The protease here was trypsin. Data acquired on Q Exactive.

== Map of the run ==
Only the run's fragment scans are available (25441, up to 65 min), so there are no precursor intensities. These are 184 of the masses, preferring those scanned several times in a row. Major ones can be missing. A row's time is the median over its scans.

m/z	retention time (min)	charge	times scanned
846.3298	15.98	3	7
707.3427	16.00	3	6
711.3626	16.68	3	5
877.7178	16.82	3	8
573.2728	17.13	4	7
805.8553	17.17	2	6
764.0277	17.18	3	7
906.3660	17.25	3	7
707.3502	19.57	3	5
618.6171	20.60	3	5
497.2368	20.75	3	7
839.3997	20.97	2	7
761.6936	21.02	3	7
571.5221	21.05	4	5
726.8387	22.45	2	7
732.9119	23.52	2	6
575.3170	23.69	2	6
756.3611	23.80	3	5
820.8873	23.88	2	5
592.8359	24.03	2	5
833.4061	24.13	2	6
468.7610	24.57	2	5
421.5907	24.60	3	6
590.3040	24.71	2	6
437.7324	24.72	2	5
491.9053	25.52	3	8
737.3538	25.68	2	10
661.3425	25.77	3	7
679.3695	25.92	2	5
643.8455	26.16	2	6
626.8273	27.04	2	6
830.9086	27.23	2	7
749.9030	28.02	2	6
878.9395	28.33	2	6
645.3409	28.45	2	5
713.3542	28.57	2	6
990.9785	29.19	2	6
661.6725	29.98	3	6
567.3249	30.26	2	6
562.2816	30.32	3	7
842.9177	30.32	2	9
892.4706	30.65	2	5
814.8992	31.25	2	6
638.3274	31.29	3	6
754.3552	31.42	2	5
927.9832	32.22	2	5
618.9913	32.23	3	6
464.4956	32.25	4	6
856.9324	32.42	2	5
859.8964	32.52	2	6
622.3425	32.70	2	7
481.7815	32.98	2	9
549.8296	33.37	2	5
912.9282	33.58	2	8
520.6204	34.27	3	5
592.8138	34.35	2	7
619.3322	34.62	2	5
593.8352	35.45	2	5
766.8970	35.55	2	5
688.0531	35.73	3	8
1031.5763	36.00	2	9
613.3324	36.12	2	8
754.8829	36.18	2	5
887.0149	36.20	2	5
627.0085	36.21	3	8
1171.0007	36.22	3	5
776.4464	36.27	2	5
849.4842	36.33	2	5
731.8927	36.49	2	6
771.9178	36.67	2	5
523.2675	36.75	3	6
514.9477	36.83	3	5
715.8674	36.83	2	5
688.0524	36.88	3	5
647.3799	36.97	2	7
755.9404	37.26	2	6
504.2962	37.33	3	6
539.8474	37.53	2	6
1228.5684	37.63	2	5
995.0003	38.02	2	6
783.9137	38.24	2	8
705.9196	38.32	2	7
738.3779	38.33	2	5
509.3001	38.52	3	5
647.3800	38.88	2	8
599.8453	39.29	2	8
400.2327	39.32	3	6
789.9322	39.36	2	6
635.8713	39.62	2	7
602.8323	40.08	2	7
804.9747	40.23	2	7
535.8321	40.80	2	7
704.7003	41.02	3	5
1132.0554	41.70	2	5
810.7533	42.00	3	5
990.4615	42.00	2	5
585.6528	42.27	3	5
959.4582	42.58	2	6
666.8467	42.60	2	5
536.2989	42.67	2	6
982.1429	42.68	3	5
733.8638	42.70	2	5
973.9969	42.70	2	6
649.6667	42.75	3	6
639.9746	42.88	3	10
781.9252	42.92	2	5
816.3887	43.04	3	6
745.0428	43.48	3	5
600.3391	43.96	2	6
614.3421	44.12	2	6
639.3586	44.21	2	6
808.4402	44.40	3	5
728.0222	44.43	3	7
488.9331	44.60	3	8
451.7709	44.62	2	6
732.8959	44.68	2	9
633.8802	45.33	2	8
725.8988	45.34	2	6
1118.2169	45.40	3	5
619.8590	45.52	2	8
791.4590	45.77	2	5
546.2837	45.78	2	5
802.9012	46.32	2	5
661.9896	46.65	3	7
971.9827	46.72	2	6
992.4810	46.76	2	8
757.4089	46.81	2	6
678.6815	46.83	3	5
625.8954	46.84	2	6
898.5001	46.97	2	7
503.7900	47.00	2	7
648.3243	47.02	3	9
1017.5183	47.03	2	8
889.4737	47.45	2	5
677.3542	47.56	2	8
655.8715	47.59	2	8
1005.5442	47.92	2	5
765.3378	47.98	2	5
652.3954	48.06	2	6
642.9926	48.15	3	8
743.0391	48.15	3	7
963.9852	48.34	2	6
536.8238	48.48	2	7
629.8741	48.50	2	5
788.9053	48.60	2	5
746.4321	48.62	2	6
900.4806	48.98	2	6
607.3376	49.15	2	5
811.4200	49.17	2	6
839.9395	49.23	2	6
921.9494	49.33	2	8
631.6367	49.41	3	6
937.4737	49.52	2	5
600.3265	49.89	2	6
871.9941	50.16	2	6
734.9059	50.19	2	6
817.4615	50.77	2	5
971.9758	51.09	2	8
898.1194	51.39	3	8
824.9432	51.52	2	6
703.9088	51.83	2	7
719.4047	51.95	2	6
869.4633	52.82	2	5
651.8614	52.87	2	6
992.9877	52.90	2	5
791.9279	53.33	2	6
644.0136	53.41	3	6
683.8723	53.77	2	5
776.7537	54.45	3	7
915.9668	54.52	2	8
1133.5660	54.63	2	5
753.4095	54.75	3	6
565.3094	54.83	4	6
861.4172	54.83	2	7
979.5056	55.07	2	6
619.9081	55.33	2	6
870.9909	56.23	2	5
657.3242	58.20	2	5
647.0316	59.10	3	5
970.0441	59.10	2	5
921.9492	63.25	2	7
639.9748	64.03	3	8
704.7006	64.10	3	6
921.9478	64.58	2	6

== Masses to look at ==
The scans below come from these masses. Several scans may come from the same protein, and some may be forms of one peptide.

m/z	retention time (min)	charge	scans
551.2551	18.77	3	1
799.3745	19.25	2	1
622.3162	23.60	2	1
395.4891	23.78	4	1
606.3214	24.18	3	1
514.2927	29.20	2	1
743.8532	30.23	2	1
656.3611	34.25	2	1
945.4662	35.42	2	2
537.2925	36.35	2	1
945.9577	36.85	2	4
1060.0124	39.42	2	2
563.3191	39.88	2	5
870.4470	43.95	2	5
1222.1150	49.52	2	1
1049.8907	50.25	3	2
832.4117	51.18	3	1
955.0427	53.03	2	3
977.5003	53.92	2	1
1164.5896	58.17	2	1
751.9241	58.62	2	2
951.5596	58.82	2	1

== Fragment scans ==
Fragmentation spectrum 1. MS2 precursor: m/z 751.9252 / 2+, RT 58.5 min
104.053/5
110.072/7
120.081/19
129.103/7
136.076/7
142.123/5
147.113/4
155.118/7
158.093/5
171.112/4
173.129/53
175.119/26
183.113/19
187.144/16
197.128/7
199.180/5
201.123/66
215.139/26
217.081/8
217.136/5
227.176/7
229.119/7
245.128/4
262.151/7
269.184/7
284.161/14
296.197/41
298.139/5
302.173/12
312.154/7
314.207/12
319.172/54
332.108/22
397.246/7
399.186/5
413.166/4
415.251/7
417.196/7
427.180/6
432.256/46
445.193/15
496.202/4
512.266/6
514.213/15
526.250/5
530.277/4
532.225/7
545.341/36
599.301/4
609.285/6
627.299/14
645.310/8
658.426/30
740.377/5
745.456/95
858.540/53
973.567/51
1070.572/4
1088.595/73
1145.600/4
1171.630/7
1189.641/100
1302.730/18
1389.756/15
Labelled peaks: 158.09 y1-NH3, 171.11 internal LG, 173.13 a2, 175.12 y1, 183.11 b2-H2O, 187.14 internal LT-CO, 197.13 internal LT-H2O, 199.18 internal LI-CO, 201.12 b2, 215.14 internal LT, 217.08 internal TD, 227.18 internal LI, 229.12 internal DL, 262.15 y2, 284.16 internal SLT-H2O, 296.20 b3-H2O, 302.17 internal SLT, 314.21 b3, 319.17 y3, 332.11 internal TDD, 397.25 b4-H2O, 415.25 b4, 417.20 internal SLTD, 432.26 y4, 445.19 internal LTDD, 512.27 b5-H2O, 530.28 b5, 545.34 y5, 627.30 b6-H2O, 645.31 b6, 658.43 y6, 740.38 b7-H2O, 745.46 y7, 858.54 y8, 973.57 y9, 1088.60 y10, 1171.63 y11-H2O, 1189.64 y11, 1302.73 y12, 1389.76 y13
Candidates:
1) LSLTDDLSLILGSR	99%

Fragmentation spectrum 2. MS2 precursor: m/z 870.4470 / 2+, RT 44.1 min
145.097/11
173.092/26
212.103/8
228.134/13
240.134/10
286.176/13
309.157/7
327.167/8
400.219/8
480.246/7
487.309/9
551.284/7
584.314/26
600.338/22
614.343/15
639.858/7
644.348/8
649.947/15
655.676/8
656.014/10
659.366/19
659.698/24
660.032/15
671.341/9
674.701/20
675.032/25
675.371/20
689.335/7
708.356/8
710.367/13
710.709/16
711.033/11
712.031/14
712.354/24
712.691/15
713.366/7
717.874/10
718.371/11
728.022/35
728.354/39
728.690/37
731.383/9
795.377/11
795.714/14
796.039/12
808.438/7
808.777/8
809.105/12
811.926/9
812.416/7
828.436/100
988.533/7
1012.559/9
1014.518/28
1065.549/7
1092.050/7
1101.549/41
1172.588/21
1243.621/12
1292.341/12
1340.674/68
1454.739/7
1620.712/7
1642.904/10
Labelled peaks: 145.10 a2, 173.09 b2, 240.13 internal PAA, 286.18 b3, 327.17 internal PAAS, 400.22 b4, 480.25 b5-NH3, 584.31 y6, 713.37 y7-H2O, 731.38 y7, 828.44 y8, 1014.52 y9, 1101.55 y10, 1172.59 y11, 1243.62 y12, 1340.67 y13
Candidates:
1) TALNPAASWPFPTGGRP	99%

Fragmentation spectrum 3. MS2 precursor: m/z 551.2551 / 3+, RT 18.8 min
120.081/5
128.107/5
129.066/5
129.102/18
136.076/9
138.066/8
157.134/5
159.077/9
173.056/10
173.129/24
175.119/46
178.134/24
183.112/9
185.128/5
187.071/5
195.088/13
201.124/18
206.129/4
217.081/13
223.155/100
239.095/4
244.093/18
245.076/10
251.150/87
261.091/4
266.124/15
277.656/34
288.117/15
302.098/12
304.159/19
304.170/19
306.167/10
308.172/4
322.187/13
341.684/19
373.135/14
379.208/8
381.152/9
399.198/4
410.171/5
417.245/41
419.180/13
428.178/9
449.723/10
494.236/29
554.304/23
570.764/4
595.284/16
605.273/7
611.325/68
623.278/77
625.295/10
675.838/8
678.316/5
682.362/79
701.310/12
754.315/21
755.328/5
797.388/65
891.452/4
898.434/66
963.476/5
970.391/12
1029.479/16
Labelled peaks: 129.07 internal AG, 157.13 internal LA-CO, 159.08 internal DA-CO, 173.06 internal GD, 175.12 y1, 185.13 internal LA, 187.07 internal DA, 195.09 internal GH, 217.08 internal TD, 223.16 a2, 244.09 internal AGD, 245.08 internal DE, 251.15 b2, 261.09 internal EM, 266.12 internal AGH, 277.66 y4^2, 288.12 internal TDA, 302.10 internal GDE, 304.16 y2, 306.17 y5^2, 308.17 internal GHI, 322.19 b3, 341.68 y6^2, 373.14 internal AGDE, 379.21 b4, 381.15 internal DAGH, 399.20 y7^2, 417.25 y3, 419.18 b8-H2O^2, 449.72 y8^2, 494.24 b5, 554.30 y4, 595.28 a6, 605.27 b6-H2O, 611.33 y5, 623.28 b6, 682.36 y6, 701.31 y13^2, 754.32 b7, 797.39 y7, 898.43 y8, 970.39 b9, 1029.48 y9
Candidates:
1) HLAGDEMTDAGHIER	99%

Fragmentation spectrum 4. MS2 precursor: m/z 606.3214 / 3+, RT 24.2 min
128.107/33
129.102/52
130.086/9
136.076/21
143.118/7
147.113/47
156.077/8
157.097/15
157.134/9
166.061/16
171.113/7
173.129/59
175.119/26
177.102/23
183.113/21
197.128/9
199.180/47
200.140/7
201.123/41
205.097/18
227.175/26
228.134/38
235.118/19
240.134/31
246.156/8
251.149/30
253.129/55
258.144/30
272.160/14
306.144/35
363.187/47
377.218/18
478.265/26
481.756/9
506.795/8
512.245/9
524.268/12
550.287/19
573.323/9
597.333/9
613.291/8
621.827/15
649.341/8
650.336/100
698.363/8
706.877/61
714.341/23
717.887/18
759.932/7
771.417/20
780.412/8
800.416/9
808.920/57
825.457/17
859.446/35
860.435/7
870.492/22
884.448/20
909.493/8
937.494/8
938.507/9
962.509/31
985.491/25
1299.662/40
Labelled peaks: 129.10 y1-H2O, 130.09 y1-NH3, 143.12 internal LG-CO, 147.11 y1, 171.11 internal LG, 173.13 a2, 177.10 internal GF-CO, 183.11 b2-H2O, 201.12 b2, 205.10 internal GF, 228.13 internal LGG, 240.13 b3-H2O, 258.14 b3, 306.14 internal TGF, 363.19 y3, 573.32 y5, 621.83 y12^2, 650.34 y13^2, 698.36 y14-NH3^2, 706.88 y14^2, 771.42 y7, 780.41 y15^2, 800.42 y16-NH3^2, 808.92 y16^2, 859.45 y17^2, 1299.66 y13
Candidates:
1) VTGFLGGSGNRPTPISEK	99%

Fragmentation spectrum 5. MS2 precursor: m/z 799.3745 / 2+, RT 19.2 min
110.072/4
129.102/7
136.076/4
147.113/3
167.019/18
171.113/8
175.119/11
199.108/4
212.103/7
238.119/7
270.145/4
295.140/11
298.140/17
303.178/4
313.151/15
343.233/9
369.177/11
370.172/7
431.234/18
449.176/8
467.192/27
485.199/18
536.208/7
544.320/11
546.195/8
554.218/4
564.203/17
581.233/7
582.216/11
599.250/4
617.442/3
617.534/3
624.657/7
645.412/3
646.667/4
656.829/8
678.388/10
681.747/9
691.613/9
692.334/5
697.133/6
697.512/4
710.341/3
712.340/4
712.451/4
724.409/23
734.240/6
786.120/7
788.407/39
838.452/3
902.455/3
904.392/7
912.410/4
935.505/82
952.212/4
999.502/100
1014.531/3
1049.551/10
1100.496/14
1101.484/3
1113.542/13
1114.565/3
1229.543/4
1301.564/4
Labelled peaks: 175.12 y1, 212.10 internal GGP, 295.14 internal PTN-H2O, 303.18 y2, 313.15 internal PTN, 370.17 internal GPTN, 431.23 y4, 467.19 b6-H2O, 485.20 b6, 544.32 y5, 581.23 b7-H2O, 582.22 b7-NH3, 724.41 y7-CH4SO, 788.41 y7, 838.45 y8-CH4SO, 902.46 y8, 935.51 y9-CH4SO, 999.50 y9, 1049.55 y10-CH4SO, 1113.54 y10
Candidates:
1) N(+0.98)GGGPTNPNPM(+15.99)LGAQR	95%

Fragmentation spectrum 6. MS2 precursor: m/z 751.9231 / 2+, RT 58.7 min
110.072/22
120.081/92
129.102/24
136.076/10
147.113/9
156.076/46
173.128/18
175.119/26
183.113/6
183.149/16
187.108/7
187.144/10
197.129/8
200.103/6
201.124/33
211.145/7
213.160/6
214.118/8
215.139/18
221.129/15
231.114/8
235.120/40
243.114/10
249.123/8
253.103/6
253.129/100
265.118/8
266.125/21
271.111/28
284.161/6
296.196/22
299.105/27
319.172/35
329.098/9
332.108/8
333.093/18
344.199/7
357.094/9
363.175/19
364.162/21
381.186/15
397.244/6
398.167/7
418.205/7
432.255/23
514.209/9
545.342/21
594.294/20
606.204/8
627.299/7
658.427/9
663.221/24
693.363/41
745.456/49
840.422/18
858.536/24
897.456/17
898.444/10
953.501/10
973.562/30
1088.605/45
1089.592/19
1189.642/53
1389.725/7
Same precursor as scan 1 and at about the same time. Shared peaks include that scan's y4, y5, y6, y7, y8, y9, y10 and y11.
Labelled peaks: 173.13 a2, 175.12 y1, 183.11 b2-H2O, 201.12 b2, 296.20 b3-H2O, 319.17 y3, 332.11 internal TDD, 397.24 b4-H2O, 432.26 y4, 545.34 y5, 627.30 b6-H2O, 658.43 y6, 745.46 y7, 858.54 y8, 973.56 y9, 1088.61 y10, 1189.64 y11
Candidates:
1) LSLTDDLSLILGSR	99%

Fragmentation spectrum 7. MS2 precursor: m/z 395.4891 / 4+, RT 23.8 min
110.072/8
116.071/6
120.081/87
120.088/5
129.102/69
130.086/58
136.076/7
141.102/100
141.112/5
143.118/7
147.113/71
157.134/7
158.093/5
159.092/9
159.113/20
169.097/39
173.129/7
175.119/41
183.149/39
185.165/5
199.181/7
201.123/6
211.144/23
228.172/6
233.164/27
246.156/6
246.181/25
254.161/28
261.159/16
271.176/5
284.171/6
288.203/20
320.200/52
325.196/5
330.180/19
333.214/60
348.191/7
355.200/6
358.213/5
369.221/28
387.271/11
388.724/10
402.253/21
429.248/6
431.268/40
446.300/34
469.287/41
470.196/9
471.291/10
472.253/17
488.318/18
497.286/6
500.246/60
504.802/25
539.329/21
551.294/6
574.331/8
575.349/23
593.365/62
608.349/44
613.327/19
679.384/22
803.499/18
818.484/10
Labelled peaks: 120.08 imm(F), 129.10 y1-H2O, 130.09 y1-NH3, 141.10 a2, 147.11 y1, 169.10 b2, 173.13 internal LS-CO, 183.15 internal PI-CO, 201.12 internal LS, 211.14 internal PI, 228.17 y2-H2O, 233.16 internal IF-CO, 246.18 y2, 254.16 internal PR, 261.16 internal IF, 325.20 internal APR, 330.18 internal FLS-H2O, 333.21 y3, 348.19 internal FLS, 355.20 internal PEK, 358.21 internal PIF, 388.72 b7^2, 402.25 y7^2, 446.30 y4, 575.35 y5-H2O, 593.37 y5, 608.35 internal PRPEK, 803.50 y7
Candidates:
1) PAPRPEKPIFLSVK	99%

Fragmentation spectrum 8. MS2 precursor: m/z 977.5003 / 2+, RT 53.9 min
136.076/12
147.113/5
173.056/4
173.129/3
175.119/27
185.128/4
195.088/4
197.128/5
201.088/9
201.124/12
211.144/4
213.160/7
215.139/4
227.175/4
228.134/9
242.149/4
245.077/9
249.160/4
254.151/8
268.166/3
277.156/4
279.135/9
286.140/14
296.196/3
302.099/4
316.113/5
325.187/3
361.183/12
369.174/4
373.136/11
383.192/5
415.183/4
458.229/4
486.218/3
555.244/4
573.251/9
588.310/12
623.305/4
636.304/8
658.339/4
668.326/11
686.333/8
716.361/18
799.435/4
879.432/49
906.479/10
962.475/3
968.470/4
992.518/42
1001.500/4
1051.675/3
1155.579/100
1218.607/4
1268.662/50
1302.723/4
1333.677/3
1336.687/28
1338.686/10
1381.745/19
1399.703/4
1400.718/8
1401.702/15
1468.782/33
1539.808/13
Labelled peaks: 136.08 imm(Y), 173.06 internal GD, 173.13 internal SL-CO, 175.12 y1, 201.09 internal EA, 201.12 internal SL, 227.18 internal LL, 228.13 internal NL, 245.08 internal DE, 249.16 internal LY-CO, 277.16 internal LY, 286.14 b3, 302.10 internal GDE, 316.11 internal DEA, 361.18 y3, 373.14 internal GDEA, 415.18 b4, 486.22 b5, 555.24 b6-H2O, 573.25 b6, 588.31 y5, 658.34 a7, 668.33 b7-H2O, 686.33 b7, 716.36 y6, 879.43 y7, 962.48 b9, 992.52 y8, 1155.58 y9, 1268.66 y10, 1381.75 y11, 1468.78 y12, 1539.81 y13
Candidates:
1) LGDEASLLYLYQNLGER	99%

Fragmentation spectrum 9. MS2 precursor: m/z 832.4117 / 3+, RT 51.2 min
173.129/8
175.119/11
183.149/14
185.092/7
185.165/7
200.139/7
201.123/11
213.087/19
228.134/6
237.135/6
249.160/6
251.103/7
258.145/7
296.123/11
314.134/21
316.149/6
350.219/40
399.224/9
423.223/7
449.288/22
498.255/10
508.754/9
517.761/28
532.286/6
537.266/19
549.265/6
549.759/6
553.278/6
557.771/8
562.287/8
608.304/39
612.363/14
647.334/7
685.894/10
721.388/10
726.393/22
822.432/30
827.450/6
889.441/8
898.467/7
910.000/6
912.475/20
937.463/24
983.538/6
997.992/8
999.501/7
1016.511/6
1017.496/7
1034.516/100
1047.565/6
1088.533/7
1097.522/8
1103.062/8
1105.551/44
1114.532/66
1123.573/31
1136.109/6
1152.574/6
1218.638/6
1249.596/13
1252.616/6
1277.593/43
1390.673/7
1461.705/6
Labelled peaks: 185.09 internal PD-CO, 185.17 a2, 213.09 internal PD, 237.14 internal HV, 258.15 y2-H2O, 296.12 internal PDT-H2O, 314.13 internal PDT, 350.22 b3, 423.22 y3, 449.29 b4, 498.26 internal PDTIA, 508.75 y9-H2O^2, 517.76 y9^2, 537.27 y4, 553.28 y10^2, 557.77 b9^2, 608.30 y5, 721.39 y6, 726.39 b6, 822.43 y7, 912.48 b7, 937.46 y8, 999.50 b8, 1016.51 y9-H2O, 1017.50 y9-NH3, 1034.52 y9, 1088.53 y10-NH3, 1105.55 y10, 1114.53 b9, 1218.64 y11, 1249.60 a10, 1277.59 b10, 1390.67 b11, 1461.71 b12
Candidates:
1) VLHVYNWSDYIAPDTIANFEK	99%

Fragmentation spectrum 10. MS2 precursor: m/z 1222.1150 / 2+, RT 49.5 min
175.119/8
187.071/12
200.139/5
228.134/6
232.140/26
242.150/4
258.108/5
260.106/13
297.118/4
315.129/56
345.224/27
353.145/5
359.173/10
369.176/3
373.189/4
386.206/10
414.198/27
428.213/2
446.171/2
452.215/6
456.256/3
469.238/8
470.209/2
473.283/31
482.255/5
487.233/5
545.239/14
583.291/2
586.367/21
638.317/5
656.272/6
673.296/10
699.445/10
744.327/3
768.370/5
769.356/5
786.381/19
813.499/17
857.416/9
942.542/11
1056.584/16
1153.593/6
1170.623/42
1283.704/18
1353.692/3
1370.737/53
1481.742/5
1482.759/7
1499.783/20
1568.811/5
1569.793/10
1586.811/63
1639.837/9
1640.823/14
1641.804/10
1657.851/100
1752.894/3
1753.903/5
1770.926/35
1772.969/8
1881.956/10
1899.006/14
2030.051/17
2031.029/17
Labelled peaks: 175.12 y1, 187.07 b2, 200.14 internal QV-CO, 228.13 internal QV, 232.14 y2, 242.15 internal QI, 258.11 internal EQ, 260.11 internal MQ, 297.12 b3-H2O, 315.13 b3, 345.22 y3, 359.17 internal QVM, 373.19 internal MQI, 386.21 a4, 414.20 b4, 456.26 y4-NH3, 473.28 y4, 487.23 internal QVMQ, 545.24 b5, 586.37 y5, 656.27 b6-NH3, 673.30 b6, 699.45 y6, 768.37 b7-H2O, 769.36 b7-NH3, 786.38 b7, 813.50 y7, 857.42 b8, 942.54 y8, 1056.58 y9, 1153.59 y10-NH3, 1170.62 y10, 1283.70 y11, 1370.74 y12, 1482.76 y13-NH3, 1499.78 y13, 1568.81 y14-H2O, 1569.79 y14-NH3, 1586.81 y14, 1639.84 y15-H2O, 1640.82 y15-NH3, 1657.85 y15, 1753.90 y16-NH3, 1770.93 y16, 1881.96 y17-NH3, 1899.01 y17
Candidates:
1) GEQVMQIASESINNENLLQLGR	99%

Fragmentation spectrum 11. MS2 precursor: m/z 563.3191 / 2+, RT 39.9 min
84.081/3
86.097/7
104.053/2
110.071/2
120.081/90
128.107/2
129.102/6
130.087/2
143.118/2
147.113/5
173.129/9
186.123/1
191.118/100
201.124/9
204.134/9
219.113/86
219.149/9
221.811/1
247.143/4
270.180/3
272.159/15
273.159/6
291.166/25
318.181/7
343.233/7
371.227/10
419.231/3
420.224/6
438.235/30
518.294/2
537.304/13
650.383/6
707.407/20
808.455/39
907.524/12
Labelled peaks: 84.08 imm(K-NH3), 86.10 imm(L/I), 120.08 imm(F), 129.10 y1-H2O, 130.09 y1-NH3, 147.11 y1, 186.12 internal KG, 191.12 a2, 201.12 y2-NH3, 219.11 b2, 318.18 b3, 808.46 y7, 907.52 y8
Candidates:
1) FAVEKGLYAK	40%
2) something unlisted	60%

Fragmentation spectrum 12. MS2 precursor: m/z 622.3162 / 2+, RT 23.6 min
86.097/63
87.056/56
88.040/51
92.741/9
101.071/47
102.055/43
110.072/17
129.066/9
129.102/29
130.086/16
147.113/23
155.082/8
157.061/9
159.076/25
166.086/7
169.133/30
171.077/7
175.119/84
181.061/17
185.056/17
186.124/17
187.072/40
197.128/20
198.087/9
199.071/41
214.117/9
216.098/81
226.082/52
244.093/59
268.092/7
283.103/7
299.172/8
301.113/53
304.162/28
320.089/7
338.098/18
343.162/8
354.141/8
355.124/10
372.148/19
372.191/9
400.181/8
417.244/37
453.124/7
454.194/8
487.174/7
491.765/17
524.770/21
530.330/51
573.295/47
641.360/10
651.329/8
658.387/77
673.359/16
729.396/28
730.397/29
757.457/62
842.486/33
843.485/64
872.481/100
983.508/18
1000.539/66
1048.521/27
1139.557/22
Labelled peaks: 86.10 imm(L/I), 87.06 a1, 88.04 imm(D), 101.07 imm(Q), 102.06 imm(E), 175.12 y1, 216.10 a2, 226.08 b2-H2O, 244.09 b2, 304.16 y2, 343.16 internal QDV, 354.14 b3-H2O, 355.12 b3-NH3, 372.15 b3, 417.24 y3, 487.17 b4, 491.77 y8-H2O^2, 530.33 y4, 641.36 y5-NH3, 658.39 y5, 757.46 y6, 872.48 y7, 983.51 y8-NH3, 1000.54 y8
Candidates:
1) NEQDVQLLER	99%
Probable co-eluting peptide: DANVINVNVQR [z=2] - 187.07 b2, 301.11 b3, 400.18 b4, 729.40 y6, 842.49 y7

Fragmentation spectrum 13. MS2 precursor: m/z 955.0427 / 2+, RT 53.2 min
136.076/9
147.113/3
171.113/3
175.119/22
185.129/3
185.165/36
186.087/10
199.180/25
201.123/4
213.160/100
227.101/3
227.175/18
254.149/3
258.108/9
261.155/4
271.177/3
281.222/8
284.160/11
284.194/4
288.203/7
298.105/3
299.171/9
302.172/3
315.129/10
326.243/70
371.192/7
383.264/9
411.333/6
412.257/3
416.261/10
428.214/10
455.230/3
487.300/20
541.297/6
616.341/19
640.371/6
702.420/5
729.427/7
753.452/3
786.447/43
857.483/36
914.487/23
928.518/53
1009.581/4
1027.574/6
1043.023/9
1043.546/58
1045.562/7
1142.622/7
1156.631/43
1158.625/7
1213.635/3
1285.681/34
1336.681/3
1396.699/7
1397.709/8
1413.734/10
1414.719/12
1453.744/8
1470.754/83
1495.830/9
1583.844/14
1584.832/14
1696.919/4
Labelled peaks: none
Candidates: no confident match

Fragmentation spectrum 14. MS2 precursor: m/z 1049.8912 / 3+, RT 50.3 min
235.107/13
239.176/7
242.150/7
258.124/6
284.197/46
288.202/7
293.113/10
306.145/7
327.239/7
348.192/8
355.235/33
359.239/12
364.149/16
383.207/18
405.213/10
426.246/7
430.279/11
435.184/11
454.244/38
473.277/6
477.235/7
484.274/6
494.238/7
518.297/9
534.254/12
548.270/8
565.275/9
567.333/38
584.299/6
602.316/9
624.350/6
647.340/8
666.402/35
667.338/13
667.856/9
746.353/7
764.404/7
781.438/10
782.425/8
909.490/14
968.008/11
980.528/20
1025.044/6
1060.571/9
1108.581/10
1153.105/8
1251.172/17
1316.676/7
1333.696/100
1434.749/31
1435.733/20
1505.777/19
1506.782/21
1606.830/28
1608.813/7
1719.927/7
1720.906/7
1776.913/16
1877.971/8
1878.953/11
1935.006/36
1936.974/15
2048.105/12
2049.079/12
Labelled peaks: 235.11 internal AY, 242.15 internal AIG, 258.12 internal WA, 284.20 b3, 288.20 y2, 293.11 internal YE, 327.24 a4, 348.19 internal IAY, 355.24 b4, 359.24 y3, 364.15 internal AYE, 383.21 internal PVW, 430.28 y4, 454.24 internal PVWA, 477.24 internal IAYE, 518.30 b5, 567.33 y5, 624.35 internal PVWAIG, 647.34 b6, 666.40 y6, 764.40 y7-NH3, 781.44 y7, 909.49 y8, 968.01 y19^2, 980.53 y9, 1108.58 y10, 1153.11 y22^2, 1251.17 y24^2, 1316.68 y12-NH3, 1333.70 y12, 1434.75 y13, 1505.78 y14, 1506.78 y14 isotope, 1606.83 y15, 1719.93 y16, 1776.91 y17, 1877.97 y18, 1935.01 y19, 2048.11 y20
Candidates:
1) AVIAYEPVWAIGTGLTATPQQAQDVHAAIR	99%

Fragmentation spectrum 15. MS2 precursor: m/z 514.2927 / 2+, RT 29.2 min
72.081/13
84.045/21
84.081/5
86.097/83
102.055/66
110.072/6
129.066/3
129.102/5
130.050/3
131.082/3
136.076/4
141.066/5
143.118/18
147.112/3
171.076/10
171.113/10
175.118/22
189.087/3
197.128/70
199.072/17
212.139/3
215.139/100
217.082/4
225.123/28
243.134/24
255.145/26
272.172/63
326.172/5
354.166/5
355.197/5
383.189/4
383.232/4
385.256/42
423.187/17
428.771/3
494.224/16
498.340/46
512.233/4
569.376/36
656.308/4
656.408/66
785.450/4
Labelled peaks: 84.05 imm(E-H2O), 86.10 imm(L/I), 102.06 a1, 175.12 y1, 189.09 internal ES-CO, 199.07 internal ES-H2O, 215.14 a2, 217.08 internal ES, 225.12 b2-H2O, 243.13 b2, 255.15 y2-NH3, 272.17 y2, 354.17 b3-H2O, 385.26 y3, 498.34 y4, 512.23 b5-H2O, 569.38 y5, 656.41 y6, 785.45 y7
Candidates:
1) ELESALLPR	99%

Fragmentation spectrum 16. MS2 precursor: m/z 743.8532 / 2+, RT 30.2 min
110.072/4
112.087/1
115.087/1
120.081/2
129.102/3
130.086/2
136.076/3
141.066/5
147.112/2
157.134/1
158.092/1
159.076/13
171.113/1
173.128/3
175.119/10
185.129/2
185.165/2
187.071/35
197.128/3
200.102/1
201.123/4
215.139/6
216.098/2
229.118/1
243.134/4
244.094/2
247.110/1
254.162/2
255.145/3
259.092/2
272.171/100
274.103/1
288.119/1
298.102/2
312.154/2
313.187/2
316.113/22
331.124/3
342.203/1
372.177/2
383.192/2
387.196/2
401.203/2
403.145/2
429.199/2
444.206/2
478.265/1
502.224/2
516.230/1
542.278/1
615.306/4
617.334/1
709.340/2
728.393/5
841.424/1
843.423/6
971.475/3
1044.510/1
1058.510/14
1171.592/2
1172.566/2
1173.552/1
Labelled peaks: none
Candidates: no reliable match

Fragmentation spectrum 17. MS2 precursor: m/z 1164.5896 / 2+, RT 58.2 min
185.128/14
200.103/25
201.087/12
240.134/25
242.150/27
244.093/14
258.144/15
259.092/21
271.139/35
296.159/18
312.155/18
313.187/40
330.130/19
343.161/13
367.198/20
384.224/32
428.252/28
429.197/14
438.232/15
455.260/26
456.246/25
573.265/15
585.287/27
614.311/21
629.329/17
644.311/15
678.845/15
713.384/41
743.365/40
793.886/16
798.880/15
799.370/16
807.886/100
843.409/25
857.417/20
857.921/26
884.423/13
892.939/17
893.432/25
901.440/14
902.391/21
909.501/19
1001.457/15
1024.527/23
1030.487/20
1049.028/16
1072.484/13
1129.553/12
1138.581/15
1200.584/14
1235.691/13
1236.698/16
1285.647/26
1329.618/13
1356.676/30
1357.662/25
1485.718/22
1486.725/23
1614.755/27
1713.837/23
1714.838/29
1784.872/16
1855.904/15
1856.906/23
Labelled peaks: 185.13 internal LA, 200.10 internal AQ, 201.09 internal AE, 242.15 internal QL, 244.09 internal GEG, 258.14 a3, 259.09 internal EE, 271.14 internal AAQ, 312.16 internal PVD, 313.19 internal AQL, 330.13 internal AEE, 343.16 b4, 384.22 internal AAQL, 428.25 a5, 429.20 internal EGIE, 438.23 b5-H2O, 456.25 b5, 573.27 internal PVDNF, 585.29 b6, 678.85 b13^2, 713.38 b7, 743.37 b14^2, 798.88 b15-H2O^2, 799.37 b15-NH3^2, 807.89 b15^2, 857.42 b16^2, 857.92 b16^2 isotope, 884.42 b17-NH3^2, 892.94 b17^2, 909.50 b9, 1024.53 b10, 1049.03 b20^2, 1138.58 b11, 1285.65 b12, 1356.68 b13, 1485.72 b14, 1486.73 b14 isotope, 1614.76 b15, 1713.84 b16, 1714.84 b16 isotope, 1784.87 b17, 1855.90 b18, 1856.91 b18 isotope
Candidates:
1) VGEGIEKPVDNFAEEVAAQLAAA	99%

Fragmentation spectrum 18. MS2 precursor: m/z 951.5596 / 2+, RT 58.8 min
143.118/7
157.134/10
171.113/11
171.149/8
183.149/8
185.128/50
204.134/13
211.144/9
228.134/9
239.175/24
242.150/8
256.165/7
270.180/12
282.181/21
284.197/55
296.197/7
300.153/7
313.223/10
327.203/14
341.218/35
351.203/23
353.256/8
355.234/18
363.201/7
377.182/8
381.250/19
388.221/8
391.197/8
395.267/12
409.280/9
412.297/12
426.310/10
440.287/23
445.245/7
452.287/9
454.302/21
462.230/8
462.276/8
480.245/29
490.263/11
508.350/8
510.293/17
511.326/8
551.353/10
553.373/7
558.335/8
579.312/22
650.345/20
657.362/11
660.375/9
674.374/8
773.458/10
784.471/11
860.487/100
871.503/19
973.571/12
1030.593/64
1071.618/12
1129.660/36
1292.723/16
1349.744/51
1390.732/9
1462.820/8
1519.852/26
Labelled peaks: 143.12 internal AV-CO, 157.13 a2, 171.11 internal AV, 183.15 internal LP-CO, 185.13 b2, 204.13 y2, 211.14 internal LP, 228.13 internal GLG, 256.17 internal VVG, 270.18 internal AVV, 282.18 internal PLA, 284.20 b3, 300.15 internal AVE, 327.20 internal AVVG, 351.20 y3, 377.18 internal GYVG, 381.25 internal GLPL, 391.20 internal GLGY, 395.27 internal LPLA, 440.29 b5, 462.23 y4-H2O, 480.25 y4, 510.29 internal PLAVE, 553.37 b6, 579.31 y5, 650.35 y6, 657.36 internal PLAVEF, 773.46 b8, 860.49 y8, 973.57 y9, 1030.59 y10, 1129.66 y11, 1292.72 y12, 1349.74 y13, 1462.82 y14, 1519.85 y15
Candidates:
1) LAVVGLGYVGLPLAVEFGK	99%

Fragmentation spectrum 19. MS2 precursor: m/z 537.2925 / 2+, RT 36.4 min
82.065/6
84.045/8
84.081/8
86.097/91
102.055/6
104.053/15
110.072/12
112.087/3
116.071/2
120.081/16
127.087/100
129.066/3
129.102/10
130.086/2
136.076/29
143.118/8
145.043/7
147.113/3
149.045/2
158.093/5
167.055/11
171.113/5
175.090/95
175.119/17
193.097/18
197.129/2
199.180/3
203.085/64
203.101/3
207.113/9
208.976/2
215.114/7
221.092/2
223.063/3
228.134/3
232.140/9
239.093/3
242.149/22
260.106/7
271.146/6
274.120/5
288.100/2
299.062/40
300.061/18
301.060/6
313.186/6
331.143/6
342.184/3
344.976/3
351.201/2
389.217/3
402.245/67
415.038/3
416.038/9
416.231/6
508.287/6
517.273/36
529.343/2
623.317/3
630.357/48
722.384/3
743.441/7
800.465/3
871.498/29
Labelled peaks: 86.10 imm(L/I), 104.05 imm(M), 112.09 imm(R-NH3), 129.07 internal AG, 143.12 internal GL-CO, 158.09 y1-NH3, 171.11 internal GL, 175.09 a2, 175.12 y1, 203.09 b2, 215.11 y2-NH3, 228.13 internal GIG, 232.14 y2, 242.15 internal AGL, 260.11 internal MAG, 274.12 b3, 331.14 b4, 402.25 y4, 517.27 y5, 630.36 y6, 743.44 y7, 800.47 y8, 871.50 y9
Candidates:
1) AMAGLLDGIGR	99%

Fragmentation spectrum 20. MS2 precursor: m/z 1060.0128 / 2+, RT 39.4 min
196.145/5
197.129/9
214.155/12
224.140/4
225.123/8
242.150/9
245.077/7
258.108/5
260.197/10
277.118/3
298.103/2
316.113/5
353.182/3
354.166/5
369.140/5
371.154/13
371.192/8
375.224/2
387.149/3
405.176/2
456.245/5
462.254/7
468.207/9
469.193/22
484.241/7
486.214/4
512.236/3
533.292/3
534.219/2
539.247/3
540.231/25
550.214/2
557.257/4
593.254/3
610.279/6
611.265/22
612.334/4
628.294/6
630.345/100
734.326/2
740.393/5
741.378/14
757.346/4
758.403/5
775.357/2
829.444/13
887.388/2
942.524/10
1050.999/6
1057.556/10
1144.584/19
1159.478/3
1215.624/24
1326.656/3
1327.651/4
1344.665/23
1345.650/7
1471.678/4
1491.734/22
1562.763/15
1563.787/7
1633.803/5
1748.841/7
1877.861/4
Labelled peaks: 214.16 a2, 224.14 b2-H2O, 225.12 b2-NH3, 242.15 b2, 245.08 internal ED, 258.11 internal DAA, 260.20 y2, 277.12 internal FE, 298.10 internal EDA-H2O, 316.11 internal EDA, 353.18 b3-H2O, 354.17 b3-NH3, 371.15 internal PASD, 371.19 b3, 375.22 y3, 387.15 internal EDAA, 405.18 internal DAAF, 462.25 y4, 468.21 b4-H2O, 469.19 b4-NH3, 484.24 internal PASDL, 486.21 b4, 533.29 y5, 539.25 b5-H2O, 540.23 b5-NH3, 557.26 b5, 610.28 b6-H2O, 611.27 b6-NH3, 612.33 y6-H2O, 628.29 b6, 630.35 y6, 740.39 y7-H2O, 741.38 y7-NH3, 757.35 b7-H2O, 758.40 y7, 775.36 b7, 829.44 y8, 942.52 y9, 1051.00 precursor-H2O^2, 1057.56 y10, 1144.58 y11, 1159.48 b11-H2O, 1215.62 y12, 1326.66 y13-H2O, 1327.65 y13-H2O isotope, 1344.67 y13, 1471.68 b14-H2O, 1491.73 y14, 1562.76 y15, 1633.80 y16, 1748.84 y17, 1877.86 y18
Candidates:
1) QLEDAAFEASDLAQPASDLK	99%

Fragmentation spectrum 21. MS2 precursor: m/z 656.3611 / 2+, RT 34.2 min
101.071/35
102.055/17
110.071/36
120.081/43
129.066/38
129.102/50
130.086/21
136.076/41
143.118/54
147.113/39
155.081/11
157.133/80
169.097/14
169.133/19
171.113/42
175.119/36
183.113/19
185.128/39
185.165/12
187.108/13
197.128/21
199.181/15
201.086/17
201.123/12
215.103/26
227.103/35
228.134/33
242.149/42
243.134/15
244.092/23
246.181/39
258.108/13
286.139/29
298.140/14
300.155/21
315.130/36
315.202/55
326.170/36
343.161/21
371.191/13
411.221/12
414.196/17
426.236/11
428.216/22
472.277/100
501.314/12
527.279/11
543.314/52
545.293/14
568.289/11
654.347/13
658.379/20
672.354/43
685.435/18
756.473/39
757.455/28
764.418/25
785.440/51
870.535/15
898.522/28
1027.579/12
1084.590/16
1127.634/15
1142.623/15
Labelled peaks: 101.07 a2, 102.06 imm(E), 129.07 b2, 129.10 y1-H2O, 130.09 y1-NH3, 147.11 y1, 228.13 b3, 246.18 y2, 286.14 internal AVD, 298.14 internal EAP, 300.16 internal DAL, 326.17 internal PEV, 343.16 b4, 411.22 internal IEAP, 414.20 b5, 472.28 y4, 527.28 b6, 543.31 y5, 654.35 y6-H2O, 672.35 y6, 785.44 y7, 898.52 y8, 1084.59 y10
Candidates:
1) GAVDALIEAPEVK	99%
Probable co-eluting peptide: ALGAELVLTEPAK [z=2] - 185.13 b2, 242.15 b3, 315.20 y3, 545.29 y5, 658.38 y6, 870.54 y8, 1127.63 y11

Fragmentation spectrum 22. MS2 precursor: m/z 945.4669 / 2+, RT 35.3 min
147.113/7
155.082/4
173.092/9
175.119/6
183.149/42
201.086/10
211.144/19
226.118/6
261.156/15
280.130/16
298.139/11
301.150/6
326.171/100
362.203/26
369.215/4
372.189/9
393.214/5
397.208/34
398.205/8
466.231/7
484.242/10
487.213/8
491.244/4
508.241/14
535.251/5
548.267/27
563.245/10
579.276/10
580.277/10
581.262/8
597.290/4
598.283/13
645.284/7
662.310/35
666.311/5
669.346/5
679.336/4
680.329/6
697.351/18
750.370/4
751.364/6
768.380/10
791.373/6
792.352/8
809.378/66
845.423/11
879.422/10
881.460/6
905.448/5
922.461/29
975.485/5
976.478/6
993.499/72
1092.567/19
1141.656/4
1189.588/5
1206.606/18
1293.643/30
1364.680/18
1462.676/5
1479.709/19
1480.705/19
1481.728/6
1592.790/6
Labelled peaks: 147.11 y1, 173.09 a2, 183.15 internal PL-CO, 201.09 b2, 211.14 internal PL, 261.16 y2, 280.13 b3-H2O, 298.14 b3, 301.15 internal SNV, 326.17 internal PLD, 362.20 y3, 372.19 internal ASNV, 393.21 b4-H2O, 397.21 internal APLD, 484.24 internal PLDAS, 491.24 y4, 508.24 b5-H2O, 548.27 y5, 579.28 b6-H2O, 597.29 b6, 598.28 internal PLDASN, 645.28 y6-NH3, 662.31 y6, 666.31 b7-H2O, 791.37 y7-H2O, 792.35 y7-NH3, 809.38 y7, 845.42 y16^2, 879.42 b9-H2O, 922.46 y8, 975.49 y9-H2O, 976.48 y9-NH3, 993.50 y9, 1092.57 y10, 1189.59 y11-NH3, 1206.61 y11, 1293.64 y12, 1364.68 y13, 1462.68 y14-NH3, 1479.71 y14, 1480.71 y14 isotope, 1592.79 y15
Candidates:
1) EAPLDASNVAIFNGETNK	99%

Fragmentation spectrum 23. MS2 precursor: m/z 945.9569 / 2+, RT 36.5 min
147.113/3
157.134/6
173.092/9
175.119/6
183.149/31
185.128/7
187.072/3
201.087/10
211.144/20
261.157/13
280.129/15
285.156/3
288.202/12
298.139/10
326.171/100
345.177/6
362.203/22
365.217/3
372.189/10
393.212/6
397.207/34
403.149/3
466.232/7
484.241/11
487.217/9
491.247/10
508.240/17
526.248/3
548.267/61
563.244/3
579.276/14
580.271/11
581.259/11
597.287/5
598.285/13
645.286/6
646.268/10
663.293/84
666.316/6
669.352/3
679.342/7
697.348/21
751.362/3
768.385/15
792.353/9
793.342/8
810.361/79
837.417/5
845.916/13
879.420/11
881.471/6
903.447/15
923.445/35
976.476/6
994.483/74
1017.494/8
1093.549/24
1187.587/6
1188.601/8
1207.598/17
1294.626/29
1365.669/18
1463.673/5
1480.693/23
Against scan 22, this peptide measures about 0.98 Da heavier. The peaks in common include scan 22's b2, b3, b6, y1, y2, y3, y4 and y5. Moved by the same mass: that scan's y6 to 663.29, y7 to 810.36, y8 to 923.45, y9 to 994.48, y10 to 1093.55.
Labelled peaks: 147.11 y1, 157.13 internal AI-CO, 173.09 a2, 183.15 internal PL-CO, 185.13 internal AI, 187.07 internal DA, 201.09 b2, 211.14 internal PL, 261.16 y2, 280.13 b3-H2O, 285.16 internal NVA, 298.14 b3, 326.17 internal PLD, 345.18 y3-NH3, 362.20 y3, 372.19 internal ASNV, 393.21 b4-H2O, 397.21 internal APLD, 484.24 internal PLDAS, 491.25 y4, 508.24 b5-H2O, 526.25 b5, 548.27 y5, 579.28 b6-H2O, 597.29 b6, 598.29 internal PLDASN, 645.29 y6-H2O, 646.27 y6-NH3, 663.29 y6, 666.32 b7-H2O, 792.35 y7-H2O, 793.34 y7-NH3, 810.36 y7, 845.92 y16^2, 879.42 b9-H2O, 923.45 y8, 976.48 y9-H2O, 994.48 y9, 1093.55 y10, 1207.60 y11, 1294.63 y12, 1365.67 y13, 1463.67 y14-NH3, 1480.69 y14
Candidates:
1) EAPLDASNVAIFN(+0.98)GETNK	99%

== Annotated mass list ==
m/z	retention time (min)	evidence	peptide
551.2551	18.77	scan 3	HLAGDEMTDAGHIER
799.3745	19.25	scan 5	N(+0.98)GGGPTNPNPM(+15.99)LGAQR
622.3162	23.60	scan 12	NEQDVQLLER
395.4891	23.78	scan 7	PAPRPEKPIFLSVK
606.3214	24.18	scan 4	VTGFLGGSGNRPTPISEK
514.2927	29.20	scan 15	ELESALLPR
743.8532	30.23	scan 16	unknown
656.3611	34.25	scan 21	GAVDALIEAPEVK
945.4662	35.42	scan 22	EAPLDASNVAIFNGETNK
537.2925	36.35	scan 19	AMAGLLDGIGR
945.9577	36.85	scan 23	EAPLDASNVAIFN(+0.98)GETNK
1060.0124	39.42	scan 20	QLEDAAFEASDLAQPASDLK
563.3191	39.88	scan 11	FAVEKGLYAK (only a guess)
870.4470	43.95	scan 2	TALNPAASWPFPTGGRP
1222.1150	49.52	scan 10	GEQVMQIASESINNENLLQLGR
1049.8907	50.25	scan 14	AVIAYEPVWAIGTGLTATPQQAQDVHAAIR
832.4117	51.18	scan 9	VLHVYNWSDYIAPDTIANFEK
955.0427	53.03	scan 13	unknown
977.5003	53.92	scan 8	LGDEASLLYLYQNLGER
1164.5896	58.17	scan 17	VGEGIEKPVDNFAEEVAAQLAAA
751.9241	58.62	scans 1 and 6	LSLTDDLSLILGSR
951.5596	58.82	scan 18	LAVVGLGYVGLPLAVEFGK